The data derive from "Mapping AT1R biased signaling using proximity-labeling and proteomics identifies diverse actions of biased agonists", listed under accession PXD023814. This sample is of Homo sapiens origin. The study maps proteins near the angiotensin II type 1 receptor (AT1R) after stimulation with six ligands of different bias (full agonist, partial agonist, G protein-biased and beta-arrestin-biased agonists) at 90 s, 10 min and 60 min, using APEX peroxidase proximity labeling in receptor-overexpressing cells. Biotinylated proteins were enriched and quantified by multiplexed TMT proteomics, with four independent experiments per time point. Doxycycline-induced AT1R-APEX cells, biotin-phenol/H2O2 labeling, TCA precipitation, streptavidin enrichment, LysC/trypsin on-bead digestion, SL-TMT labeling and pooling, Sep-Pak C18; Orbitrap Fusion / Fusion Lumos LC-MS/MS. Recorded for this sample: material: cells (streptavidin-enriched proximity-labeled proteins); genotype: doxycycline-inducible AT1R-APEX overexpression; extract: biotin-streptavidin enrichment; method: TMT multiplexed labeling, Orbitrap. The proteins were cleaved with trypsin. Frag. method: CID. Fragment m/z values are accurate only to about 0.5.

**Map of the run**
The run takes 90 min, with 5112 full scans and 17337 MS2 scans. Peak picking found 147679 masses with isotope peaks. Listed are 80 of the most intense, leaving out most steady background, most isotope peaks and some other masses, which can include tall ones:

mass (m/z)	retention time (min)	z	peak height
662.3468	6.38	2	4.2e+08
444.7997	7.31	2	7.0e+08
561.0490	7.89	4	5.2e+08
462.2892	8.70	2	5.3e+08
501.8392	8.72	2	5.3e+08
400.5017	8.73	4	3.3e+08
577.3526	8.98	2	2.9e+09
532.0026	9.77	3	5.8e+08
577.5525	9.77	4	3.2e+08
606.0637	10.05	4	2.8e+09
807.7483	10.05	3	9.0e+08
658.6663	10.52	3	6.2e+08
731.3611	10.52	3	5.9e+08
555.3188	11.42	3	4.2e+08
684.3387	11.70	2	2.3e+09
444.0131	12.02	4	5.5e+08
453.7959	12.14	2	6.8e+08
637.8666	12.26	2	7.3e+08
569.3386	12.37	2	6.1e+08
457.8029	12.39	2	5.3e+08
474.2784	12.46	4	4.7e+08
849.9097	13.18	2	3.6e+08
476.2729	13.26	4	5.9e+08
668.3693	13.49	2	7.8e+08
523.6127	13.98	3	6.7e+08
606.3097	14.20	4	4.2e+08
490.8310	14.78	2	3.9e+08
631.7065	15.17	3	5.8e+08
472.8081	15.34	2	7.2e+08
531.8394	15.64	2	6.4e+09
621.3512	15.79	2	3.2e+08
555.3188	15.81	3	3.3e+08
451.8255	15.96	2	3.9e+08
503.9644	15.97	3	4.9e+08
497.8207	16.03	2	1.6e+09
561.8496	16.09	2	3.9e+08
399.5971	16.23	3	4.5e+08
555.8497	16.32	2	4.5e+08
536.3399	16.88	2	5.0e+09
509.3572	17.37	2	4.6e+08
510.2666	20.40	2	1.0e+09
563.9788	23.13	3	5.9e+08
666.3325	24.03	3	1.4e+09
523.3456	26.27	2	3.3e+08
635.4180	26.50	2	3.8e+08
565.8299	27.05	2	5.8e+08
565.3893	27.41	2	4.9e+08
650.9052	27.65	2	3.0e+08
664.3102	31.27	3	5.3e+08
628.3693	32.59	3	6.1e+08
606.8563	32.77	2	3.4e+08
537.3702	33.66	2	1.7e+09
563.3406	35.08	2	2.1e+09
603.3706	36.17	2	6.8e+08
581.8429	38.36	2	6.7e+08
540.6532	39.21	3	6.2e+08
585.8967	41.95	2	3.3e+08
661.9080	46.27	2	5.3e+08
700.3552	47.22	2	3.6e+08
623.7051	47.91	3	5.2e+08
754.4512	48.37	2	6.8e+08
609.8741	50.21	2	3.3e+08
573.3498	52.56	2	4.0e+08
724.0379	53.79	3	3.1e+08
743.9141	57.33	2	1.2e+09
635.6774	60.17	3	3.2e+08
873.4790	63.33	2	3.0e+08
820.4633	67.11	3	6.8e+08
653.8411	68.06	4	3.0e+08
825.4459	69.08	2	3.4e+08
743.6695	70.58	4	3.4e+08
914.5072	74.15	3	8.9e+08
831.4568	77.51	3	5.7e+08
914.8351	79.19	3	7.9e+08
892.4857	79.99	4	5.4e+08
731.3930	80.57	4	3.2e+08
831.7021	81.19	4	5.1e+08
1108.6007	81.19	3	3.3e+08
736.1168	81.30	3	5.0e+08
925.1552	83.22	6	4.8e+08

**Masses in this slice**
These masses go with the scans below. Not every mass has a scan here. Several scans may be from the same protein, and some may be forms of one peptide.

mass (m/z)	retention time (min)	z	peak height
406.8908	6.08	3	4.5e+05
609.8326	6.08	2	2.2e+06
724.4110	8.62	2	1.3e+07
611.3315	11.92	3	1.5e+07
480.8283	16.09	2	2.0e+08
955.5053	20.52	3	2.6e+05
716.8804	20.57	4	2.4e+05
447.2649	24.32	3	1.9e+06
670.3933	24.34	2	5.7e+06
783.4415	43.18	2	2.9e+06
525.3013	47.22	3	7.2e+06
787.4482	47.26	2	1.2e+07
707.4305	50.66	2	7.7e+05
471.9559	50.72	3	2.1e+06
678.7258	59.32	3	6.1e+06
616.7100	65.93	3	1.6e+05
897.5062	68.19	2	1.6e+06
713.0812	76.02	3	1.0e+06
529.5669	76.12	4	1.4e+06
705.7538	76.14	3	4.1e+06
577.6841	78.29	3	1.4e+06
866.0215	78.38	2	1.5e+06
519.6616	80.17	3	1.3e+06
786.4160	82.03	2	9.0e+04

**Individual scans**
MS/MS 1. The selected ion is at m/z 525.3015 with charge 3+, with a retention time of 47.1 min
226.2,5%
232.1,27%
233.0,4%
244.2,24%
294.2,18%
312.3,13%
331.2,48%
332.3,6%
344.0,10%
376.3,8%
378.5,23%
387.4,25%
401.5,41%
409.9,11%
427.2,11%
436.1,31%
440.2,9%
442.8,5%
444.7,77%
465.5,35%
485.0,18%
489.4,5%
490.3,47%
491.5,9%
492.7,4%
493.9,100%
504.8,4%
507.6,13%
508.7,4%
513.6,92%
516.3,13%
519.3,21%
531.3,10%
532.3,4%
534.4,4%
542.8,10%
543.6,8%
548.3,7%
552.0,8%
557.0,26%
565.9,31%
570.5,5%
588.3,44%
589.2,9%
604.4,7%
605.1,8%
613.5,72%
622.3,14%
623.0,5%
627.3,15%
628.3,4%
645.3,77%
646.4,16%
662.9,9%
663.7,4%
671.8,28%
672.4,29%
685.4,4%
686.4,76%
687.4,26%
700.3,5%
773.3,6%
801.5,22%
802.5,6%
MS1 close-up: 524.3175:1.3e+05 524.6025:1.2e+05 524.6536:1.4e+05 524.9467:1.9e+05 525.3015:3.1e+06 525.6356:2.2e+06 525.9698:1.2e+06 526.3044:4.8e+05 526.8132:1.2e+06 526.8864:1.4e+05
Ion assignments: 232.1 (y2) | 331.2 (y3) | 531.3 (y5) | 588.3 (y6) | 645.3 (y7) | 773.3 (y8) | 387.4 (y8++) | 444.7 (y9++) | 542.8 (y11++) | 490.3 (b2) | 686.4 (b4) | 801.5 (b5) | 465.5 (b6++) | 493.9 (b7++) | 565.9 (b9++) | 622.3 (b10++) | 671.8 (b11++) | 700.3 (b12++) | 427.2 (y4-NH3) | 627.3 (y7-H2O) | 557.0 (b9-H2O++) | 613.5 (b10-H2O++) | 662.9 (b11-H2O++) | 519.3 (precursor-H2O+++) | 491.5 (b2 13C) | 532.3 (y5 13C) | 589.2 (y6 13C) | 646.4 (y7 13C) | 687.4 (b4 13C) | 802.5 (b5 13C)
First choice: [TMT6plex]-FLPVDQGGSLVGR (confidence 0.99)
Source protein: Desmoglein-2 (DSG2, Q14126)

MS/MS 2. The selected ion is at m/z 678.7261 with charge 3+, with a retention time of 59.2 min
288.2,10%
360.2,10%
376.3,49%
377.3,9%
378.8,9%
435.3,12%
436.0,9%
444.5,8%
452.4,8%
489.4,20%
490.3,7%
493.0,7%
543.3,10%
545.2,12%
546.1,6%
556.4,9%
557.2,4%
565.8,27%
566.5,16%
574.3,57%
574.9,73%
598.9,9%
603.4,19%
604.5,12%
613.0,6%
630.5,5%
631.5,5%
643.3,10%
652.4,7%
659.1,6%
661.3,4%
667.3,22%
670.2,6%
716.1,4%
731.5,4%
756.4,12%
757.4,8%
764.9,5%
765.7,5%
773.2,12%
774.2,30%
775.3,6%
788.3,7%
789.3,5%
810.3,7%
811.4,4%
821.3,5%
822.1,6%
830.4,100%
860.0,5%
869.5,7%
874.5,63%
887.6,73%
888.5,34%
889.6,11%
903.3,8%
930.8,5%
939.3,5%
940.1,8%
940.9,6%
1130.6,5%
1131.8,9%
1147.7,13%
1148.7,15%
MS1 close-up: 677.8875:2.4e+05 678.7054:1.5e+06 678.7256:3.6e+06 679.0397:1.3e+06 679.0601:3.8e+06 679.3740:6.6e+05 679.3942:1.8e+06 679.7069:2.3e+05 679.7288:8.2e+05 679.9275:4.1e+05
Ion assignments: 376.3 (y1) | 489.4 (y2) | 603.4 (y3) | 731.5 (y4) | 788.3 (y5) | 452.4 (y6++) | 1147.7 (y8) | 574.3 (y8++) | 543.3 (b3) | 630.5 (b4) | 887.6 (b7) | 444.5 (b7++) | 493.0 (b8++) | 1131.8 (b9) | 652.4 (b11++) | 830.4 (b14++) | 1130.6 (y8-NH3) | 756.4 (b6-H2O) | 869.5 (b7-H2O) | 435.3 (b7-H2O++) | 643.3 (b11-H2O++) | 377.3 (y1 13C) | 490.3 (y2 13C) | 789.3 (y5 13C) | 888.5 (b7 13C)
First choice: [TMT6plex]-TLVSGSLPFDGQNLK[TMT6plex] (confidence 0.99)
Source protein: MAP/microtubule affinity-regulating kinase 3 (MARK3, P27448) (or a close relative)

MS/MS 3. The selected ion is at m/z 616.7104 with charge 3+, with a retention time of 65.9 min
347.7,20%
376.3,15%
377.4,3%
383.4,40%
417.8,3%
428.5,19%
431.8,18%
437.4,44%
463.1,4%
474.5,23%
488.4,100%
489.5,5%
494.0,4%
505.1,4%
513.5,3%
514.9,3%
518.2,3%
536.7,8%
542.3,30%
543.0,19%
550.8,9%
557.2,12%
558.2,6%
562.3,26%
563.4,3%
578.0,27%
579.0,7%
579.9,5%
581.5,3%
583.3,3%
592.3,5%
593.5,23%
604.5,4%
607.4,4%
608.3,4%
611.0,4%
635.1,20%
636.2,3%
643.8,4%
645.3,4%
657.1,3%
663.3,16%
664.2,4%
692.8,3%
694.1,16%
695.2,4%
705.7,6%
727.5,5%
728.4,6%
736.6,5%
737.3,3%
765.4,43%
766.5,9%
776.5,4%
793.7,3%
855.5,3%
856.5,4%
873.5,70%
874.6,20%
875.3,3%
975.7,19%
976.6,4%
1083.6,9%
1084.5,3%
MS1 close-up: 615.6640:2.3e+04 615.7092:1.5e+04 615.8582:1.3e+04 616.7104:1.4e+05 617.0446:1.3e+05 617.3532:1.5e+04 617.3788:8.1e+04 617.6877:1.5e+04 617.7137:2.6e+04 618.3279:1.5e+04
Ion assignments: 376.3 (y1) | 562.3 (y2) | 663.3 (y3) | 776.5 (y4) | 873.5 (y5) | 437.4 (y5++) | 1083.6 (y7) | 542.3 (y7++) | 578.0 (y8++) | 557.2 (b3) | 347.7 (b4++) | 765.4 (b5) | 383.4 (b5++) | 431.8 (b6++) | 488.4 (b7++) | 536.7 (b8++) | 593.5 (b9++) | 855.5 (y5-H2O) | 856.5 (y5-NH3) | 635.1 (b10-H2O++) | 377.4 (y1 13C) | 558.2 (b3 13C) | 563.4 (y2 13C) | 664.2 (y3 13C) | 766.5 (b5 13C) | 874.6 (y5 13C) | 1084.5 (y7 13C)
First choice: [TMT6plex]-DLVHAPLPLTWK[TMT6plex] (confidence 0.99)
Source protein: Kinesin-like protein KIF7 (KIF7, Q2M1P5)

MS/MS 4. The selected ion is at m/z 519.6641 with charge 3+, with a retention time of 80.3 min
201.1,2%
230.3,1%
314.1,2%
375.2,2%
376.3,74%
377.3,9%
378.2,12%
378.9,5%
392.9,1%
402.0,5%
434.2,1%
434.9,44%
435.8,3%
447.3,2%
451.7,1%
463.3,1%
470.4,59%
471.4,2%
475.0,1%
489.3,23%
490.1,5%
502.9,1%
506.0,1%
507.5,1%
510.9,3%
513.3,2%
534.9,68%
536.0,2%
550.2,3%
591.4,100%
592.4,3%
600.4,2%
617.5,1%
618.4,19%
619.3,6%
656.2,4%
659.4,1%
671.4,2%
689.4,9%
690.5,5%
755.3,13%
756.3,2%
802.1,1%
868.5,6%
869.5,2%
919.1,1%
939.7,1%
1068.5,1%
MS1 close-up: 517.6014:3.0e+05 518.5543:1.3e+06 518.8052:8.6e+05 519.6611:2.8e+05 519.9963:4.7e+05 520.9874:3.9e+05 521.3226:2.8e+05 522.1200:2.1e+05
Ion assignments: 376.3 (y1) | 489.3 (y2) | 618.4 (y3) | 689.4 (y4) | 402.0 (y5++) | 656.2 (b4) | 755.3 (b5) | 378.2 (b5++) | 868.5 (b6) | 434.9 (b6++) | 470.4 (b7++) | 534.9 (b8++) | 591.4 (b9++) | 600.4 (y3-H2O) | 377.3 (y1 13C) | 490.1 (y2 13C) | 619.3 (y3 13C) | 690.5 (y4 13C) | 756.3 (b5 13C) | 869.5 (b6 13C)
First choice: [TMT6plex]-NIAQVLAELK[TMT6plex] (confidence 0.99)
Source protein: AP-2 complex subunit beta (AP2B1, P63010) (or a close relative)

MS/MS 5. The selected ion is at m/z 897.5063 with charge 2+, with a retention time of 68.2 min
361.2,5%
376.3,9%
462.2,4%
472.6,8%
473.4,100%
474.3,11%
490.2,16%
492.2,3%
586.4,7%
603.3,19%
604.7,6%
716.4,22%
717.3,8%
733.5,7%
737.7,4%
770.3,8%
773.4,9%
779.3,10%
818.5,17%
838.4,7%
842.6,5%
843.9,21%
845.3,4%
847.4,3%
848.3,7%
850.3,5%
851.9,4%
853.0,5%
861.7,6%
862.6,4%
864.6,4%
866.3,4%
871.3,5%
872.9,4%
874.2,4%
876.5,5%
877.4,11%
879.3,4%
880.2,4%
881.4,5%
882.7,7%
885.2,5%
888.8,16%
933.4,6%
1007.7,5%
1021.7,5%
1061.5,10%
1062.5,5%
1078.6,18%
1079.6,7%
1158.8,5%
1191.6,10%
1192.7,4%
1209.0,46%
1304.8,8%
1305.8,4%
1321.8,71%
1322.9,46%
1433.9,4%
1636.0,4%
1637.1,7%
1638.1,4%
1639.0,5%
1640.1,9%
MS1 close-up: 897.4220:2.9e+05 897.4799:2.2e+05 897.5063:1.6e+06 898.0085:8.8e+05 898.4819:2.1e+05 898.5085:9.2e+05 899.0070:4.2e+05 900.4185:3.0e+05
Ion assignments: 376.3 (y1) | 473.4 (y2) | 586.4 (y3) | 733.5 (y4) | 861.7 (y5) | 1021.7 (y6) | 1078.6 (y7) | 1304.8 (y9) | 1433.9 (y10) | 361.2 (b1) | 490.2 (b2) | 603.3 (b3) | 716.4 (b4) | 773.4 (b5) | 933.4 (b6) | 1061.5 (b7) | 1321.8 (b9) | 462.2 (a2) | 1191.6 (y8 or b8-NH3) | 888.8 (precursor-H2O++) | 474.3 (y2 13C) | 717.3 (b4 13C) | 1062.5 (b7 13C) | 1079.6 (y7 13C) | 1305.8 (y9 13C) | 1322.9 (b9 13C)
First choice: [TMT6plex]-MELLGC[Carbamidomethyl]QFIPK[TMT6plex] (confidence 0.99)
Source protein: Discoidin, CUB and LCCL domain-containing protein 2 (DCBLD2, Q96PD2)

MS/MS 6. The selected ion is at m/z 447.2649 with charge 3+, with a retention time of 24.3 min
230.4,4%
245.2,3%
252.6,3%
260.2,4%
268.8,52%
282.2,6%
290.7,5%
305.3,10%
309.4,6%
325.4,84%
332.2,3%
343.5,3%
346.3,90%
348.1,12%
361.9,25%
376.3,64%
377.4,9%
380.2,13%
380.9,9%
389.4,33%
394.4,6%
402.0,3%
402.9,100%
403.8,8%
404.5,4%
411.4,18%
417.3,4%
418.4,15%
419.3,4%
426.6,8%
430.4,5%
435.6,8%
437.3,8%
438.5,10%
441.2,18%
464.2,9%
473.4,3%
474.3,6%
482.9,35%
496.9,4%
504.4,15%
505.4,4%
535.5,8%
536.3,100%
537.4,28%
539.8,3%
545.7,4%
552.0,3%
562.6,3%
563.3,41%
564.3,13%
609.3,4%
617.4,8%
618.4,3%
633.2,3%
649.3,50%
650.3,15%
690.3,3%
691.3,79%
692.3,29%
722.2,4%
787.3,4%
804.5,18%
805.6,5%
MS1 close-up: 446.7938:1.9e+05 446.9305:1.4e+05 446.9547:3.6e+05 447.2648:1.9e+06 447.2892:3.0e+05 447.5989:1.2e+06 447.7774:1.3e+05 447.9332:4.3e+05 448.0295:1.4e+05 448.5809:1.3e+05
Ion assignments: 376.3 (y1) | 536.3 (y2) | 268.8 (y2++) | 649.3 (y3) | 325.4 (y3++) | 389.4 (y4++) | 464.2 (b2) | 563.3 (b3) | 691.3 (b4) | 346.3 (b4++) | 804.5 (b5) | 402.9 (b5++) | 482.9 (b6++) | 377.4 (y1 13C) | 537.4 (y2 13C) | 564.3 (b3 13C) | 650.3 (y3 13C) | 692.3 (b4 13C) | 805.6 (b5 13C)
First choice: [TMT6plex]-YAVQIC[Carbamidomethyl]K[TMT6plex] (confidence 0.99)
Source protein: Tyrosine-protein kinase JAK1 (JAK1, P23458)

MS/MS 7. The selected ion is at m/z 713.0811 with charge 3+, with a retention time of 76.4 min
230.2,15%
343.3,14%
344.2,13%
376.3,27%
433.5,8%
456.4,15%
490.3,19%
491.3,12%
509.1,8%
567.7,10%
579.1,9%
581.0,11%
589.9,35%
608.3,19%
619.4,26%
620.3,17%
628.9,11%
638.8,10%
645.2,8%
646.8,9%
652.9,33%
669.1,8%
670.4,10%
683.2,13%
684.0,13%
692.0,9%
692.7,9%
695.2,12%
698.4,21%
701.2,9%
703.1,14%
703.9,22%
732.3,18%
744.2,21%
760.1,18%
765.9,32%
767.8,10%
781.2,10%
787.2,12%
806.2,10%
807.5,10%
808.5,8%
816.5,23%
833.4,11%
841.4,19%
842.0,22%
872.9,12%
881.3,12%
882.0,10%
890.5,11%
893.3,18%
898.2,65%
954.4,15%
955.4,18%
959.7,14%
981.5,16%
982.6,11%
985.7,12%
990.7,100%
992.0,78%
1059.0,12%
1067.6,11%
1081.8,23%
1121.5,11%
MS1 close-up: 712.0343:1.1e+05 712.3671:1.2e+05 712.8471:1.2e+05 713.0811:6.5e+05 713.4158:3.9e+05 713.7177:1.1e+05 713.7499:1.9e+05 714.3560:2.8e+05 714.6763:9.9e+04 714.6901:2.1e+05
Ion assignments: 376.3 (y1) | 833.4 (y5) | 589.9 (y8++) | 646.8 (y9++) | 760.1 (y11++) | 841.4 (y12++) | 898.2 (y13++) | 343.3 (b1) | 456.4 (b2) | 619.4 (b3) | 959.7 (b6) | 652.9 (b9++) | 767.8 (b11++) | 732.3 (y4 or b4)
First choice: [TMT6plex]-LLYILNPPETQVEK[TMT6plex] with a sodium ion in place of a proton (+21.982 Da); the site is not settled (confidence 0.90)
Source protein: E3 ubiquitin-protein ligase RBBP6 (RBBP6, Q7Z6E9)

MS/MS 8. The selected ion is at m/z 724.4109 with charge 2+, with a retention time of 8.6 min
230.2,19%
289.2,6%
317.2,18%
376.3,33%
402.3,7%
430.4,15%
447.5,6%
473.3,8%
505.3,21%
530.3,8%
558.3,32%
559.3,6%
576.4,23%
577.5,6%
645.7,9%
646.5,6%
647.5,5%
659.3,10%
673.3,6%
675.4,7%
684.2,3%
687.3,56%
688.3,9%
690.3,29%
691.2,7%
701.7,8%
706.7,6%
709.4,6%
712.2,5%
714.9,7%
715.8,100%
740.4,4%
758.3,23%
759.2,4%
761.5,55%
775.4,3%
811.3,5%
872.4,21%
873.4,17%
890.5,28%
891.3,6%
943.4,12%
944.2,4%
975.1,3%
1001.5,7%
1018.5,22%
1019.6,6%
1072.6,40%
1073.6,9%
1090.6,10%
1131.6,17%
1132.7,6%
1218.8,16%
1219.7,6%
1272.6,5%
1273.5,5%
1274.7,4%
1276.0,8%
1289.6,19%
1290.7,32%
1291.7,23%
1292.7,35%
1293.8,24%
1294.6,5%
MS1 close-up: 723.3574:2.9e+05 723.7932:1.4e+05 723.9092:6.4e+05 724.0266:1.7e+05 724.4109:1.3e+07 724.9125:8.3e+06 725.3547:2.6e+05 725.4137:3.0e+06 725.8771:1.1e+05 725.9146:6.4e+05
Ion assignments: 376.3 (y1) | 505.3 (y2) | 576.4 (y3) | 690.3 (y4) | 761.5 (y5) | 890.5 (y6) | 1018.5 (y7) | 1131.6 (y8) | 317.2 (b1) | 430.4 (b2) | 558.3 (b3) | 687.3 (b4) | 758.3 (b5) | 872.4 (b6) | 943.4 (b7) | 1072.6 (b8) | 1001.5 (y7-NH3) | 740.4 (b5-H2O) | 289.2 (a1) | 402.3 (a2) | 530.3 (a3) | 659.3 (a4) | 715.8 (precursor-H2O++) | 577.5 (y3 13C) | 688.3 (b4 13C) | 691.2 (y4 13C) | 759.2 (b5 13C) | 891.3 (y6 13C) | 944.2 (b7 13C) | 1019.6 (y7 13C) | 1073.6 (b8 13C) | 1132.7 (y8 13C)
First choice: [TMT6plex]-SLQEANAEK[TMT6plex] (confidence 0.99)
Source protein: Desmoglein-2 (DSG2, Q14126)

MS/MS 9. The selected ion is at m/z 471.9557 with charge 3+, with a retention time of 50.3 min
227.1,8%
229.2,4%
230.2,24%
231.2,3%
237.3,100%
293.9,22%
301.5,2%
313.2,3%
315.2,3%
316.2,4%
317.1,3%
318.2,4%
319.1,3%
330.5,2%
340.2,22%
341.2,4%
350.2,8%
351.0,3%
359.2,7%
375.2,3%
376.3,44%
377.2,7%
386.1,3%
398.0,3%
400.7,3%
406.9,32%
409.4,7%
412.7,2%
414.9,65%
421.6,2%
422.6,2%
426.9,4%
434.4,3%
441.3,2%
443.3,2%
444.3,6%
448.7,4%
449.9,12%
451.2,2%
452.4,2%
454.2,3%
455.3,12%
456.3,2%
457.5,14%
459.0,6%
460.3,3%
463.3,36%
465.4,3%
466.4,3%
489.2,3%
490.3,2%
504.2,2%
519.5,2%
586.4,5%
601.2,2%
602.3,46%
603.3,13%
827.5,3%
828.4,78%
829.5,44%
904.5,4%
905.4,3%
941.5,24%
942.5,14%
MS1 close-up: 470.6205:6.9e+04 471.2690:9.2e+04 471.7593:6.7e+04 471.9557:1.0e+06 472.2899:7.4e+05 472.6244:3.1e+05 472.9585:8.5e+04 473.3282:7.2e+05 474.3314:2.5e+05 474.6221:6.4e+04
Ion assignments: 376.3 (y1) | 237.3 (y2++) | 586.4 (y3) | 293.9 (y3++) | 406.9 (y5++) | 463.3 (y6++) | 489.2 (b2) | 602.3 (b3) | 828.4 (b5) | 414.9 (b5++) | 941.5 (b6) | 359.2 (y1-NH3) | 455.3 (y2-H2O) | 377.2 (y1 13C) | 603.3 (b3 13C) | 829.5 (b5 13C) | 942.5 (b6 13C)
First choice: [TMT6plex]-MQLPELPK[TMT6plex] (confidence 0.95)
Source protein: Tyrosine-protein kinase JAK1 (JAK1, P23458)

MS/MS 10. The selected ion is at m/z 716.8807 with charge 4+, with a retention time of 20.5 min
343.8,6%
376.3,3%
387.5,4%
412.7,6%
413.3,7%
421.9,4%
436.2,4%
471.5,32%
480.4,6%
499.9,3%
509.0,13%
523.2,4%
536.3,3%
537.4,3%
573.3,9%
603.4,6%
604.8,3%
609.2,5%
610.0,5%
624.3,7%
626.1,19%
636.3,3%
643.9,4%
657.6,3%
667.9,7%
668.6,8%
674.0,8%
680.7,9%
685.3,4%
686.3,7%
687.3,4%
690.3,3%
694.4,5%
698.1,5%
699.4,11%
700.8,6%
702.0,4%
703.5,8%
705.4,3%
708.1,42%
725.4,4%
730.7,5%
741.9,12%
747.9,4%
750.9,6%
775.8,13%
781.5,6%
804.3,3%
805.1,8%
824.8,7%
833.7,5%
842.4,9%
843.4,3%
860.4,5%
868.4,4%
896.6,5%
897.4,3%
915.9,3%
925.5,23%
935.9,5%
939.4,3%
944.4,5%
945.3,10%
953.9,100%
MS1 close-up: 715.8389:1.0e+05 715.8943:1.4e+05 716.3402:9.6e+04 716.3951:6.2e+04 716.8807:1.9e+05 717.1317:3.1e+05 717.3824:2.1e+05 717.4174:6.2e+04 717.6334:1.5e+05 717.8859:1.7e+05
Ion assignments: 436.2 (y4) | 523.2 (y5) | 624.3 (y6) | 725.4 (y7) | 953.9 (y17++) | 573.3 (b5) | 686.3 (b6) | 860.4 (b8) | 509.0 (b10++) | 842.4 (b8-H2O) | 843.4 (b8-H2O 13C)
First choice: [TMT6plex]-ATGGGLSSVGGGSSTIK[TMT6plex]YTTTSSSSR (confidence 0.99)
Source protein: Keratin, type II cytoskeletal 6B (KRT6B, P04259) (or a close relative), a common contaminant

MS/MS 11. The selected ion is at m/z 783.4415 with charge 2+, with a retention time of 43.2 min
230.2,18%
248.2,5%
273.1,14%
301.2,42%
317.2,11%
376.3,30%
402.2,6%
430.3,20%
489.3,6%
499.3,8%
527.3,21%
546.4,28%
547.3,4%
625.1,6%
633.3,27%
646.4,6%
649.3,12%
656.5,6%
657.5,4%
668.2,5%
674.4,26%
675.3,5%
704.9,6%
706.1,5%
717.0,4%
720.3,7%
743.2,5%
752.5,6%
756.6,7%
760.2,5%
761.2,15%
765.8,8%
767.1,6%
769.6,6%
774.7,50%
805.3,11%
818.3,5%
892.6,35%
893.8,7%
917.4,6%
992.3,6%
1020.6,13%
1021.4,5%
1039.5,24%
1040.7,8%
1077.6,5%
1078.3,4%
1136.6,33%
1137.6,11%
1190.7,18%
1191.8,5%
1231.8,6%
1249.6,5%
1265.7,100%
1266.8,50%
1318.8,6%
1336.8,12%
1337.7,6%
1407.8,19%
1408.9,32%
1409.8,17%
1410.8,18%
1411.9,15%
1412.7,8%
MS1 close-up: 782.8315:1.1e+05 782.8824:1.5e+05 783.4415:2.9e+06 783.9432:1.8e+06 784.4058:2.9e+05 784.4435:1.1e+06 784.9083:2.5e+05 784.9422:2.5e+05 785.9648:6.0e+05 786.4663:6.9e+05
Ion assignments: 376.3 (y1) | 489.3 (y2) | 546.4 (y3) | 805.3 (y5) | 892.6 (y6) | 1039.5 (y7) | 1265.7 (y9) | 633.3 (y9++) | 301.2 (b1) | 527.3 (b3) | 1020.6 (b7) | 1077.6 (b8) | 1190.7 (b9) | 273.1 (a1) | 499.3 (a3) | 646.4 (a4) | 674.4 (b4 or y4) | 774.7 (precursor-H2O++) | 547.3 (y3 13C) | 1021.4 (b7 13C) | 1040.7 (y7 13C) | 1191.8 (b9 13C) | 1266.8 (y9 13C)
First choice: [TMT6plex]-APEFSMQGLK[TMT6plex] (confidence 0.99)
Source protein: Epithelial cell adhesion molecule (EPCAM, P16422)

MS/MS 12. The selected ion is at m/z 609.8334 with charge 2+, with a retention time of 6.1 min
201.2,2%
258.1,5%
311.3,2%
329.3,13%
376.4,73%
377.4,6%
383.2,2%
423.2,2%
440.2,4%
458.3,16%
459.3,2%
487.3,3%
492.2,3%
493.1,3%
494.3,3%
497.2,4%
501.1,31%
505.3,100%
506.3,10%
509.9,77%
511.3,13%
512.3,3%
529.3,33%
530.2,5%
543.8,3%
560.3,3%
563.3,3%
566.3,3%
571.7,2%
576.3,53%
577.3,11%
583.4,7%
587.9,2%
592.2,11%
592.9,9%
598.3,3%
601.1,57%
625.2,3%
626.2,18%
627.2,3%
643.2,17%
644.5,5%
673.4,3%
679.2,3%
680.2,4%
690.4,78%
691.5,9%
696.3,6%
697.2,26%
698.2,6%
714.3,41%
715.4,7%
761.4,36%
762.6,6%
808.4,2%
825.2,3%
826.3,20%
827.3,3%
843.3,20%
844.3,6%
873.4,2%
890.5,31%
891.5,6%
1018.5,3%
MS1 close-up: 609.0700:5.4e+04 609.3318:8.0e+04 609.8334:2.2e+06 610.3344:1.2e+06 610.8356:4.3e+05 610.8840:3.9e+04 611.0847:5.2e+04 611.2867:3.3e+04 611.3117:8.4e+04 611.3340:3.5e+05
Compared with scan 8, the neutral mass is about 229.15 Da lighter. Shared peaks include scan 8's y1, y2, y3, y4, y5, y6 and y7. Moved by the same mass: scan 8's b2 to 201.2, b3 to 329.3, b4 to 458.3, b5 to 529.3, b6 to 643.2.
Ion assignments: 376.4 (y1) | 505.3 (y2) | 576.3 (y3) | 690.4 (y4) | 761.4 (y5) | 890.5 (y6) | 1018.5 (y7) | 509.9 (y7++) | 566.3 (y8++) | 201.2 (b2) | 329.3 (b3) | 458.3 (b4) | 529.3 (b5) | 643.2 (b6) | 714.3 (b7) | 843.3 (b8) | 487.3 (y2-H2O) | 673.4 (y4-NH3) | 873.4 (y6-NH3) | 311.3 (b3-H2O) | 440.2 (b4-H2O) | 511.3 (b5-H2O) | 626.2 (b6-NH3) | 696.3 (b7-H2O) | 697.2 (b7-NH3) | 826.3 (b8-NH3) | 601.1 (precursor-H2O++) | 377.4 (y1 13C) | 459.3 (b4 13C) | 506.3 (y2 13C) | 530.2 (b5 13C) | 577.3 (y3 13C) | 627.2 (b6-NH3 13C) | 691.5 (y4 13C) | 698.2 (b7-NH3 13C) | 715.4 (b7 13C) | 827.3 (b8-NH3 13C) | 844.3 (b8 13C) | 891.5 (y6 13C)
First choice: SLQEANAEK[TMT6plex] (confidence 0.90)
Source protein: Desmoglein-2 (DSG2, Q14126)

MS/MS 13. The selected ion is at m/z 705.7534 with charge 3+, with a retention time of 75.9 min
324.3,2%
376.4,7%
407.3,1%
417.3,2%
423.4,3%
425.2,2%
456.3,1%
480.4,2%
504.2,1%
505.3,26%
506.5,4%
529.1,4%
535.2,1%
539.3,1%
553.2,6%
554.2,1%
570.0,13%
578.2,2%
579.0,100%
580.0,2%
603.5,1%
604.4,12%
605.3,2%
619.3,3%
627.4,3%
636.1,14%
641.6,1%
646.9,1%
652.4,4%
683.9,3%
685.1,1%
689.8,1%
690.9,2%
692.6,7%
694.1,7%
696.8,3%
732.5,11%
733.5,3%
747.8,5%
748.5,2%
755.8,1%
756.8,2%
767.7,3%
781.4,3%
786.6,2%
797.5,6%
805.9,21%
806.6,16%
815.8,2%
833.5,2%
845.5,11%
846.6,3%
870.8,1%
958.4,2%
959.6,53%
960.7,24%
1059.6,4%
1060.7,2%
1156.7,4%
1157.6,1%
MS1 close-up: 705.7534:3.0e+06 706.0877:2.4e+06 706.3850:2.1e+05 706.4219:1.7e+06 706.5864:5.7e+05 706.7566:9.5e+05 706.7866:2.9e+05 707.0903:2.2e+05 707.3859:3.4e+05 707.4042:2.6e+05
Relative to scan 7, this peptide measures about 21.98 Da lighter. The peaks in common include scan 7's b3, b6, y1 and y5. Shifted by that mass, divided by the ion's charge: scan 7's y8++ to 579.0, y9++ to 636.1.
Ion assignments: 376.4 (y1) | 505.3 (y2) | 604.4 (y3) | 833.5 (y5) | 1059.6 (y7) | 1156.7 (y8) | 579.0 (y8++) | 636.1 (y9++) | 619.3 (b3) | 845.5 (b5) | 959.6 (b6) | 805.9 (b12++) | 570.0 (y8-H2O++) | 732.5 (y4 or b4) | 506.5 (y2 13C) | 605.3 (y3 13C) | 846.6 (b5 13C) | 960.7 (b6 13C) | 1060.7 (y7 13C) | 1157.6 (y8 13C)
First choice: [TMT6plex]-LLYILNPPETQVEK[TMT6plex] (confidence 0.99)
Source protein: E3 ubiquitin-protein ligase RBBP6 (RBBP6, Q7Z6E9)

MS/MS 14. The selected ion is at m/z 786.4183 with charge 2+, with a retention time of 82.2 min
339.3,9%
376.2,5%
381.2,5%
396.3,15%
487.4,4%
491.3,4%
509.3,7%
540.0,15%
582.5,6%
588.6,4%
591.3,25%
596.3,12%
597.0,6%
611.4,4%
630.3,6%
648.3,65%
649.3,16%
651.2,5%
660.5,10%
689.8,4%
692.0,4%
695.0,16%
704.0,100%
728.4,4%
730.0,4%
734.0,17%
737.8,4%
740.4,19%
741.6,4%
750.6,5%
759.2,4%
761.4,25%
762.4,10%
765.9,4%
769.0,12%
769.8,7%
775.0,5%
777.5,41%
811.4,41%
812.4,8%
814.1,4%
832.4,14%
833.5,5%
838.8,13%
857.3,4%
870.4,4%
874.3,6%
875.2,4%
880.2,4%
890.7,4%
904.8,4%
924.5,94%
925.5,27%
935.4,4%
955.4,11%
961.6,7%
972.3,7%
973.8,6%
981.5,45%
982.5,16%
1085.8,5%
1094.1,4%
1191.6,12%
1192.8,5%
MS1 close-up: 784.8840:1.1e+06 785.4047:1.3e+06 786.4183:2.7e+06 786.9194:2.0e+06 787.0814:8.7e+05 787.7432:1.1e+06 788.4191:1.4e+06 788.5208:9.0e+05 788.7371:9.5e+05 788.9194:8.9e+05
Ion assignments: 381.2 (y3) | 591.3 (y5) | 648.3 (y6) | 761.4 (y7) | 832.4 (y8) | 961.6 (y9) | 611.4 (b3) | 740.4 (b4) | 811.4 (b5) | 924.5 (b6) | 981.5 (b7) | 1191.6 (b9) | 630.3 (y6-H2O) | 777.5 (precursor-H2O++) | 649.3 (y6 13C) | 741.6 (b4 13C) | 762.4 (y7 13C) | 812.4 (b5 13C) | 833.5 (y8 13C) | 925.5 (b6 13C) | 982.5 (b7 13C) | 1192.8 (b9 13C)
First choice: [TMT6plex]-YFAEALGPLQSF (confidence 0.99)
Source protein: Sulfotransferase 1A1 (SULT1A1, P50225) (or a close relative)

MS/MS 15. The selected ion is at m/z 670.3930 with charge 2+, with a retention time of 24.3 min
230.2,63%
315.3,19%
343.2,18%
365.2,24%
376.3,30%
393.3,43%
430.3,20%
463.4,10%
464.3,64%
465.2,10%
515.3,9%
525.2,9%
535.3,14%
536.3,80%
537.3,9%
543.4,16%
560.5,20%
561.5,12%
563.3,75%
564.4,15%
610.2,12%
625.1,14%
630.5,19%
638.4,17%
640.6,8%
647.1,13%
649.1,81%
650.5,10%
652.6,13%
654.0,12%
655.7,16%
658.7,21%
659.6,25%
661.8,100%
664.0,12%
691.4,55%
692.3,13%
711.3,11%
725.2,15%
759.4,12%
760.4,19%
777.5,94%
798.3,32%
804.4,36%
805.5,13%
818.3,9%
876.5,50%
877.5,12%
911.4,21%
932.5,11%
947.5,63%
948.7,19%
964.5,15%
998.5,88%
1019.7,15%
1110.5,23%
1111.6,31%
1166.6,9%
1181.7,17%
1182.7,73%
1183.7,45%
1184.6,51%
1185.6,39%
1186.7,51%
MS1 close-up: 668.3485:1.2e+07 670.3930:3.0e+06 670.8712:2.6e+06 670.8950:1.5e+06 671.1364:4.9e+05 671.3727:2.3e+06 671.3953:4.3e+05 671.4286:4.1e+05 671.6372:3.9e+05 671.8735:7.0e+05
Same neutral mass as scan 6, in a different charge state and at about the same time. Recurring here: scan 6's b2, b3, b4, b5, y1 and y2.
Ion assignments: 376.3 (y1) | 536.3 (y2) | 777.5 (y4) | 876.5 (y5) | 947.5 (y6) | 393.3 (b1) | 464.3 (b2) | 563.3 (b3) | 691.4 (b4) | 804.4 (b5) | 964.5 (b6) | 760.4 (y4-NH3) | 365.2 (a1) | 535.3 (a3) | 661.8 (precursor-H2O++) | 465.2 (b2 13C) | 537.3 (y2 13C) | 564.4 (b3 13C) | 692.3 (b4 13C) | 805.5 (b5 13C) | 877.5 (y5 13C) | 948.7 (y6 13C)
First choice: [TMT6plex]-YAVQIC[Carbamidomethyl]K[TMT6plex] (confidence 0.99)
Source protein: Tyrosine-protein kinase JAK1 (JAK1, P23458)

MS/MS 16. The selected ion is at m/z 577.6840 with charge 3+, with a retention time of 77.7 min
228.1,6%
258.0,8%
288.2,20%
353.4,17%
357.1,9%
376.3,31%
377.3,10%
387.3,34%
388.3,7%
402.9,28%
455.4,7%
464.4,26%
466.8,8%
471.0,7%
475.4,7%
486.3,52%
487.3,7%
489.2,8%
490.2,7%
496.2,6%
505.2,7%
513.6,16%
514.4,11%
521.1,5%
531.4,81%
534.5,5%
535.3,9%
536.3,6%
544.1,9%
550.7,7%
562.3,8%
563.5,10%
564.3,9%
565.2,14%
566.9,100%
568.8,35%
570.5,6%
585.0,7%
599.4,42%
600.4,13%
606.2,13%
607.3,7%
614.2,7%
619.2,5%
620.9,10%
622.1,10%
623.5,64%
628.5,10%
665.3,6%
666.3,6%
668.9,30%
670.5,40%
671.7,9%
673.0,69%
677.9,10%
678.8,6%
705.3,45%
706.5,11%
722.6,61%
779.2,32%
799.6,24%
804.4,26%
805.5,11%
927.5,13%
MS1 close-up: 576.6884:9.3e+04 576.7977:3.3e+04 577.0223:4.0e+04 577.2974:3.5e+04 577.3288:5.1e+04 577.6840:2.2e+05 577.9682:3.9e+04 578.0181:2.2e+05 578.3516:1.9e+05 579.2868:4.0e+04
Ion assignments: 288.2 (y2) | 387.3 (y3) | 486.3 (y4) | 599.4 (y5) | 670.5 (y6) | 799.6 (y7) | 927.5 (y8) | 464.4 (y8++) | 563.5 (y10++) | 606.2 (b3) | 705.3 (b4) | 353.4 (b4++) | 804.4 (b5) | 402.9 (b5++) | 466.8 (b6++) | 531.4 (b7++) | 566.9 (b8++) | 623.5 (b9++) | 673.0 (b10++) | 722.6 (b11++) | 779.2 (b12++) | 388.3 (y3 13C) | 487.3 (y4 13C) | 600.4 (y5 13C) | 805.5 (b5 13C)
First choice: [TMT6plex]-VNYVVQEAIVVIR (confidence 0.99)
Source protein: AP-2 complex subunit beta (AP2B1, P63010)

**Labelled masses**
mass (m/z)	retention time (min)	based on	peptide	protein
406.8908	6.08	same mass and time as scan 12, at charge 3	SLQEANAEK[TMT6plex]	DSG2
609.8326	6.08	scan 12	SLQEANAEK[TMT6plex]	DSG2
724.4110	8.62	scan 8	[TMT6plex]-SLQEANAEK[TMT6plex]	DSG2
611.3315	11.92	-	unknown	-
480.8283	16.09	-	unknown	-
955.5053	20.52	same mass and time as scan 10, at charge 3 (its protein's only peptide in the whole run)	[TMT6plex]-ATGGGLSSVGGGSSTIK[TMT6plex]YTTTSSSSR	KRT6B (or a close relative), a contaminant (rests on one peptide)
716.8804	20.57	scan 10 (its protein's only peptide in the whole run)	[TMT6plex]-ATGGGLSSVGGGSSTIK[TMT6plex]YTTTSSSSR	KRT6B (or a close relative), a contaminant (rests on one peptide)
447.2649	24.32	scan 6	[TMT6plex]-YAVQIC[Carbamidomethyl]K[TMT6plex]	JAK1
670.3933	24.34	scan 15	[TMT6plex]-YAVQIC[Carbamidomethyl]K[TMT6plex]	JAK1
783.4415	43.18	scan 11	[TMT6plex]-APEFSMQGLK[TMT6plex]	EPCAM
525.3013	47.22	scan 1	[TMT6plex]-FLPVDQGGSLVGR	DSG2
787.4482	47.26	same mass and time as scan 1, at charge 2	[TMT6plex]-FLPVDQGGSLVGR	DSG2
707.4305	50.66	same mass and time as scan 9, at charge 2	[TMT6plex]-MQLPELPK[TMT6plex]	JAK1
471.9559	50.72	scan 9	[TMT6plex]-MQLPELPK[TMT6plex]	JAK1
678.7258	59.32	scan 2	[TMT6plex]-TLVSGSLPFDGQNLK[TMT6plex]	MARK3 (or a close relative)
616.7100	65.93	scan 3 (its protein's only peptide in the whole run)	[TMT6plex]-DLVHAPLPLTWK[TMT6plex]	KIF7 (rests on one peptide)
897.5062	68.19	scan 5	[TMT6plex]-MELLGC[Carbamidomethyl]QFIPK[TMT6plex]	DCBLD2
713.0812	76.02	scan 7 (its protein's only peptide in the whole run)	[TMT6plex]-LLYILNPPETQVEK[TMT6plex] with a sodium ion in place of a proton (+21.982 Da); the site is not settled	RBBP6 (rests on one peptide)
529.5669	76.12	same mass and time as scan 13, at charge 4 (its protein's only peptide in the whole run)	[TMT6plex]-LLYILNPPETQVEK[TMT6plex]	RBBP6 (rests on one peptide)
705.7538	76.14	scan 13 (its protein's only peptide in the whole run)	[TMT6plex]-LLYILNPPETQVEK[TMT6plex]	RBBP6 (rests on one peptide)
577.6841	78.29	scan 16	[TMT6plex]-VNYVVQEAIVVIR	AP2B1
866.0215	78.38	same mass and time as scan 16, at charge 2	[TMT6plex]-VNYVVQEAIVVIR	AP2B1
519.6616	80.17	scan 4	[TMT6plex]-NIAQVLAELK[TMT6plex]	AP2B1 (or a close relative)
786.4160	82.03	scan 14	[TMT6plex]-YFAEALGPLQSF	SULT1A1 (or a close relative)

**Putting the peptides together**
- Scans 1, 8 and 12: 2 peptides of Desmoglein-2 (DSG2, Q14126). These scans cover residues 672-684 and 893-901 of its 1118 residues.
- Scans 4 and 16: 2 peptides of AP-2 complex subunit beta (AP2B1, P63010). These scans cover residues 350-359 and 403-415 of its 937 residues. 1 of the peptides could also come from a close relative.
- Scans 6, 9 and 15: 2 peptides of Tyrosine-protein kinase JAK1 (JAK1, P23458). These scans cover residues 206-213 and 983-989 of its 1154 residues.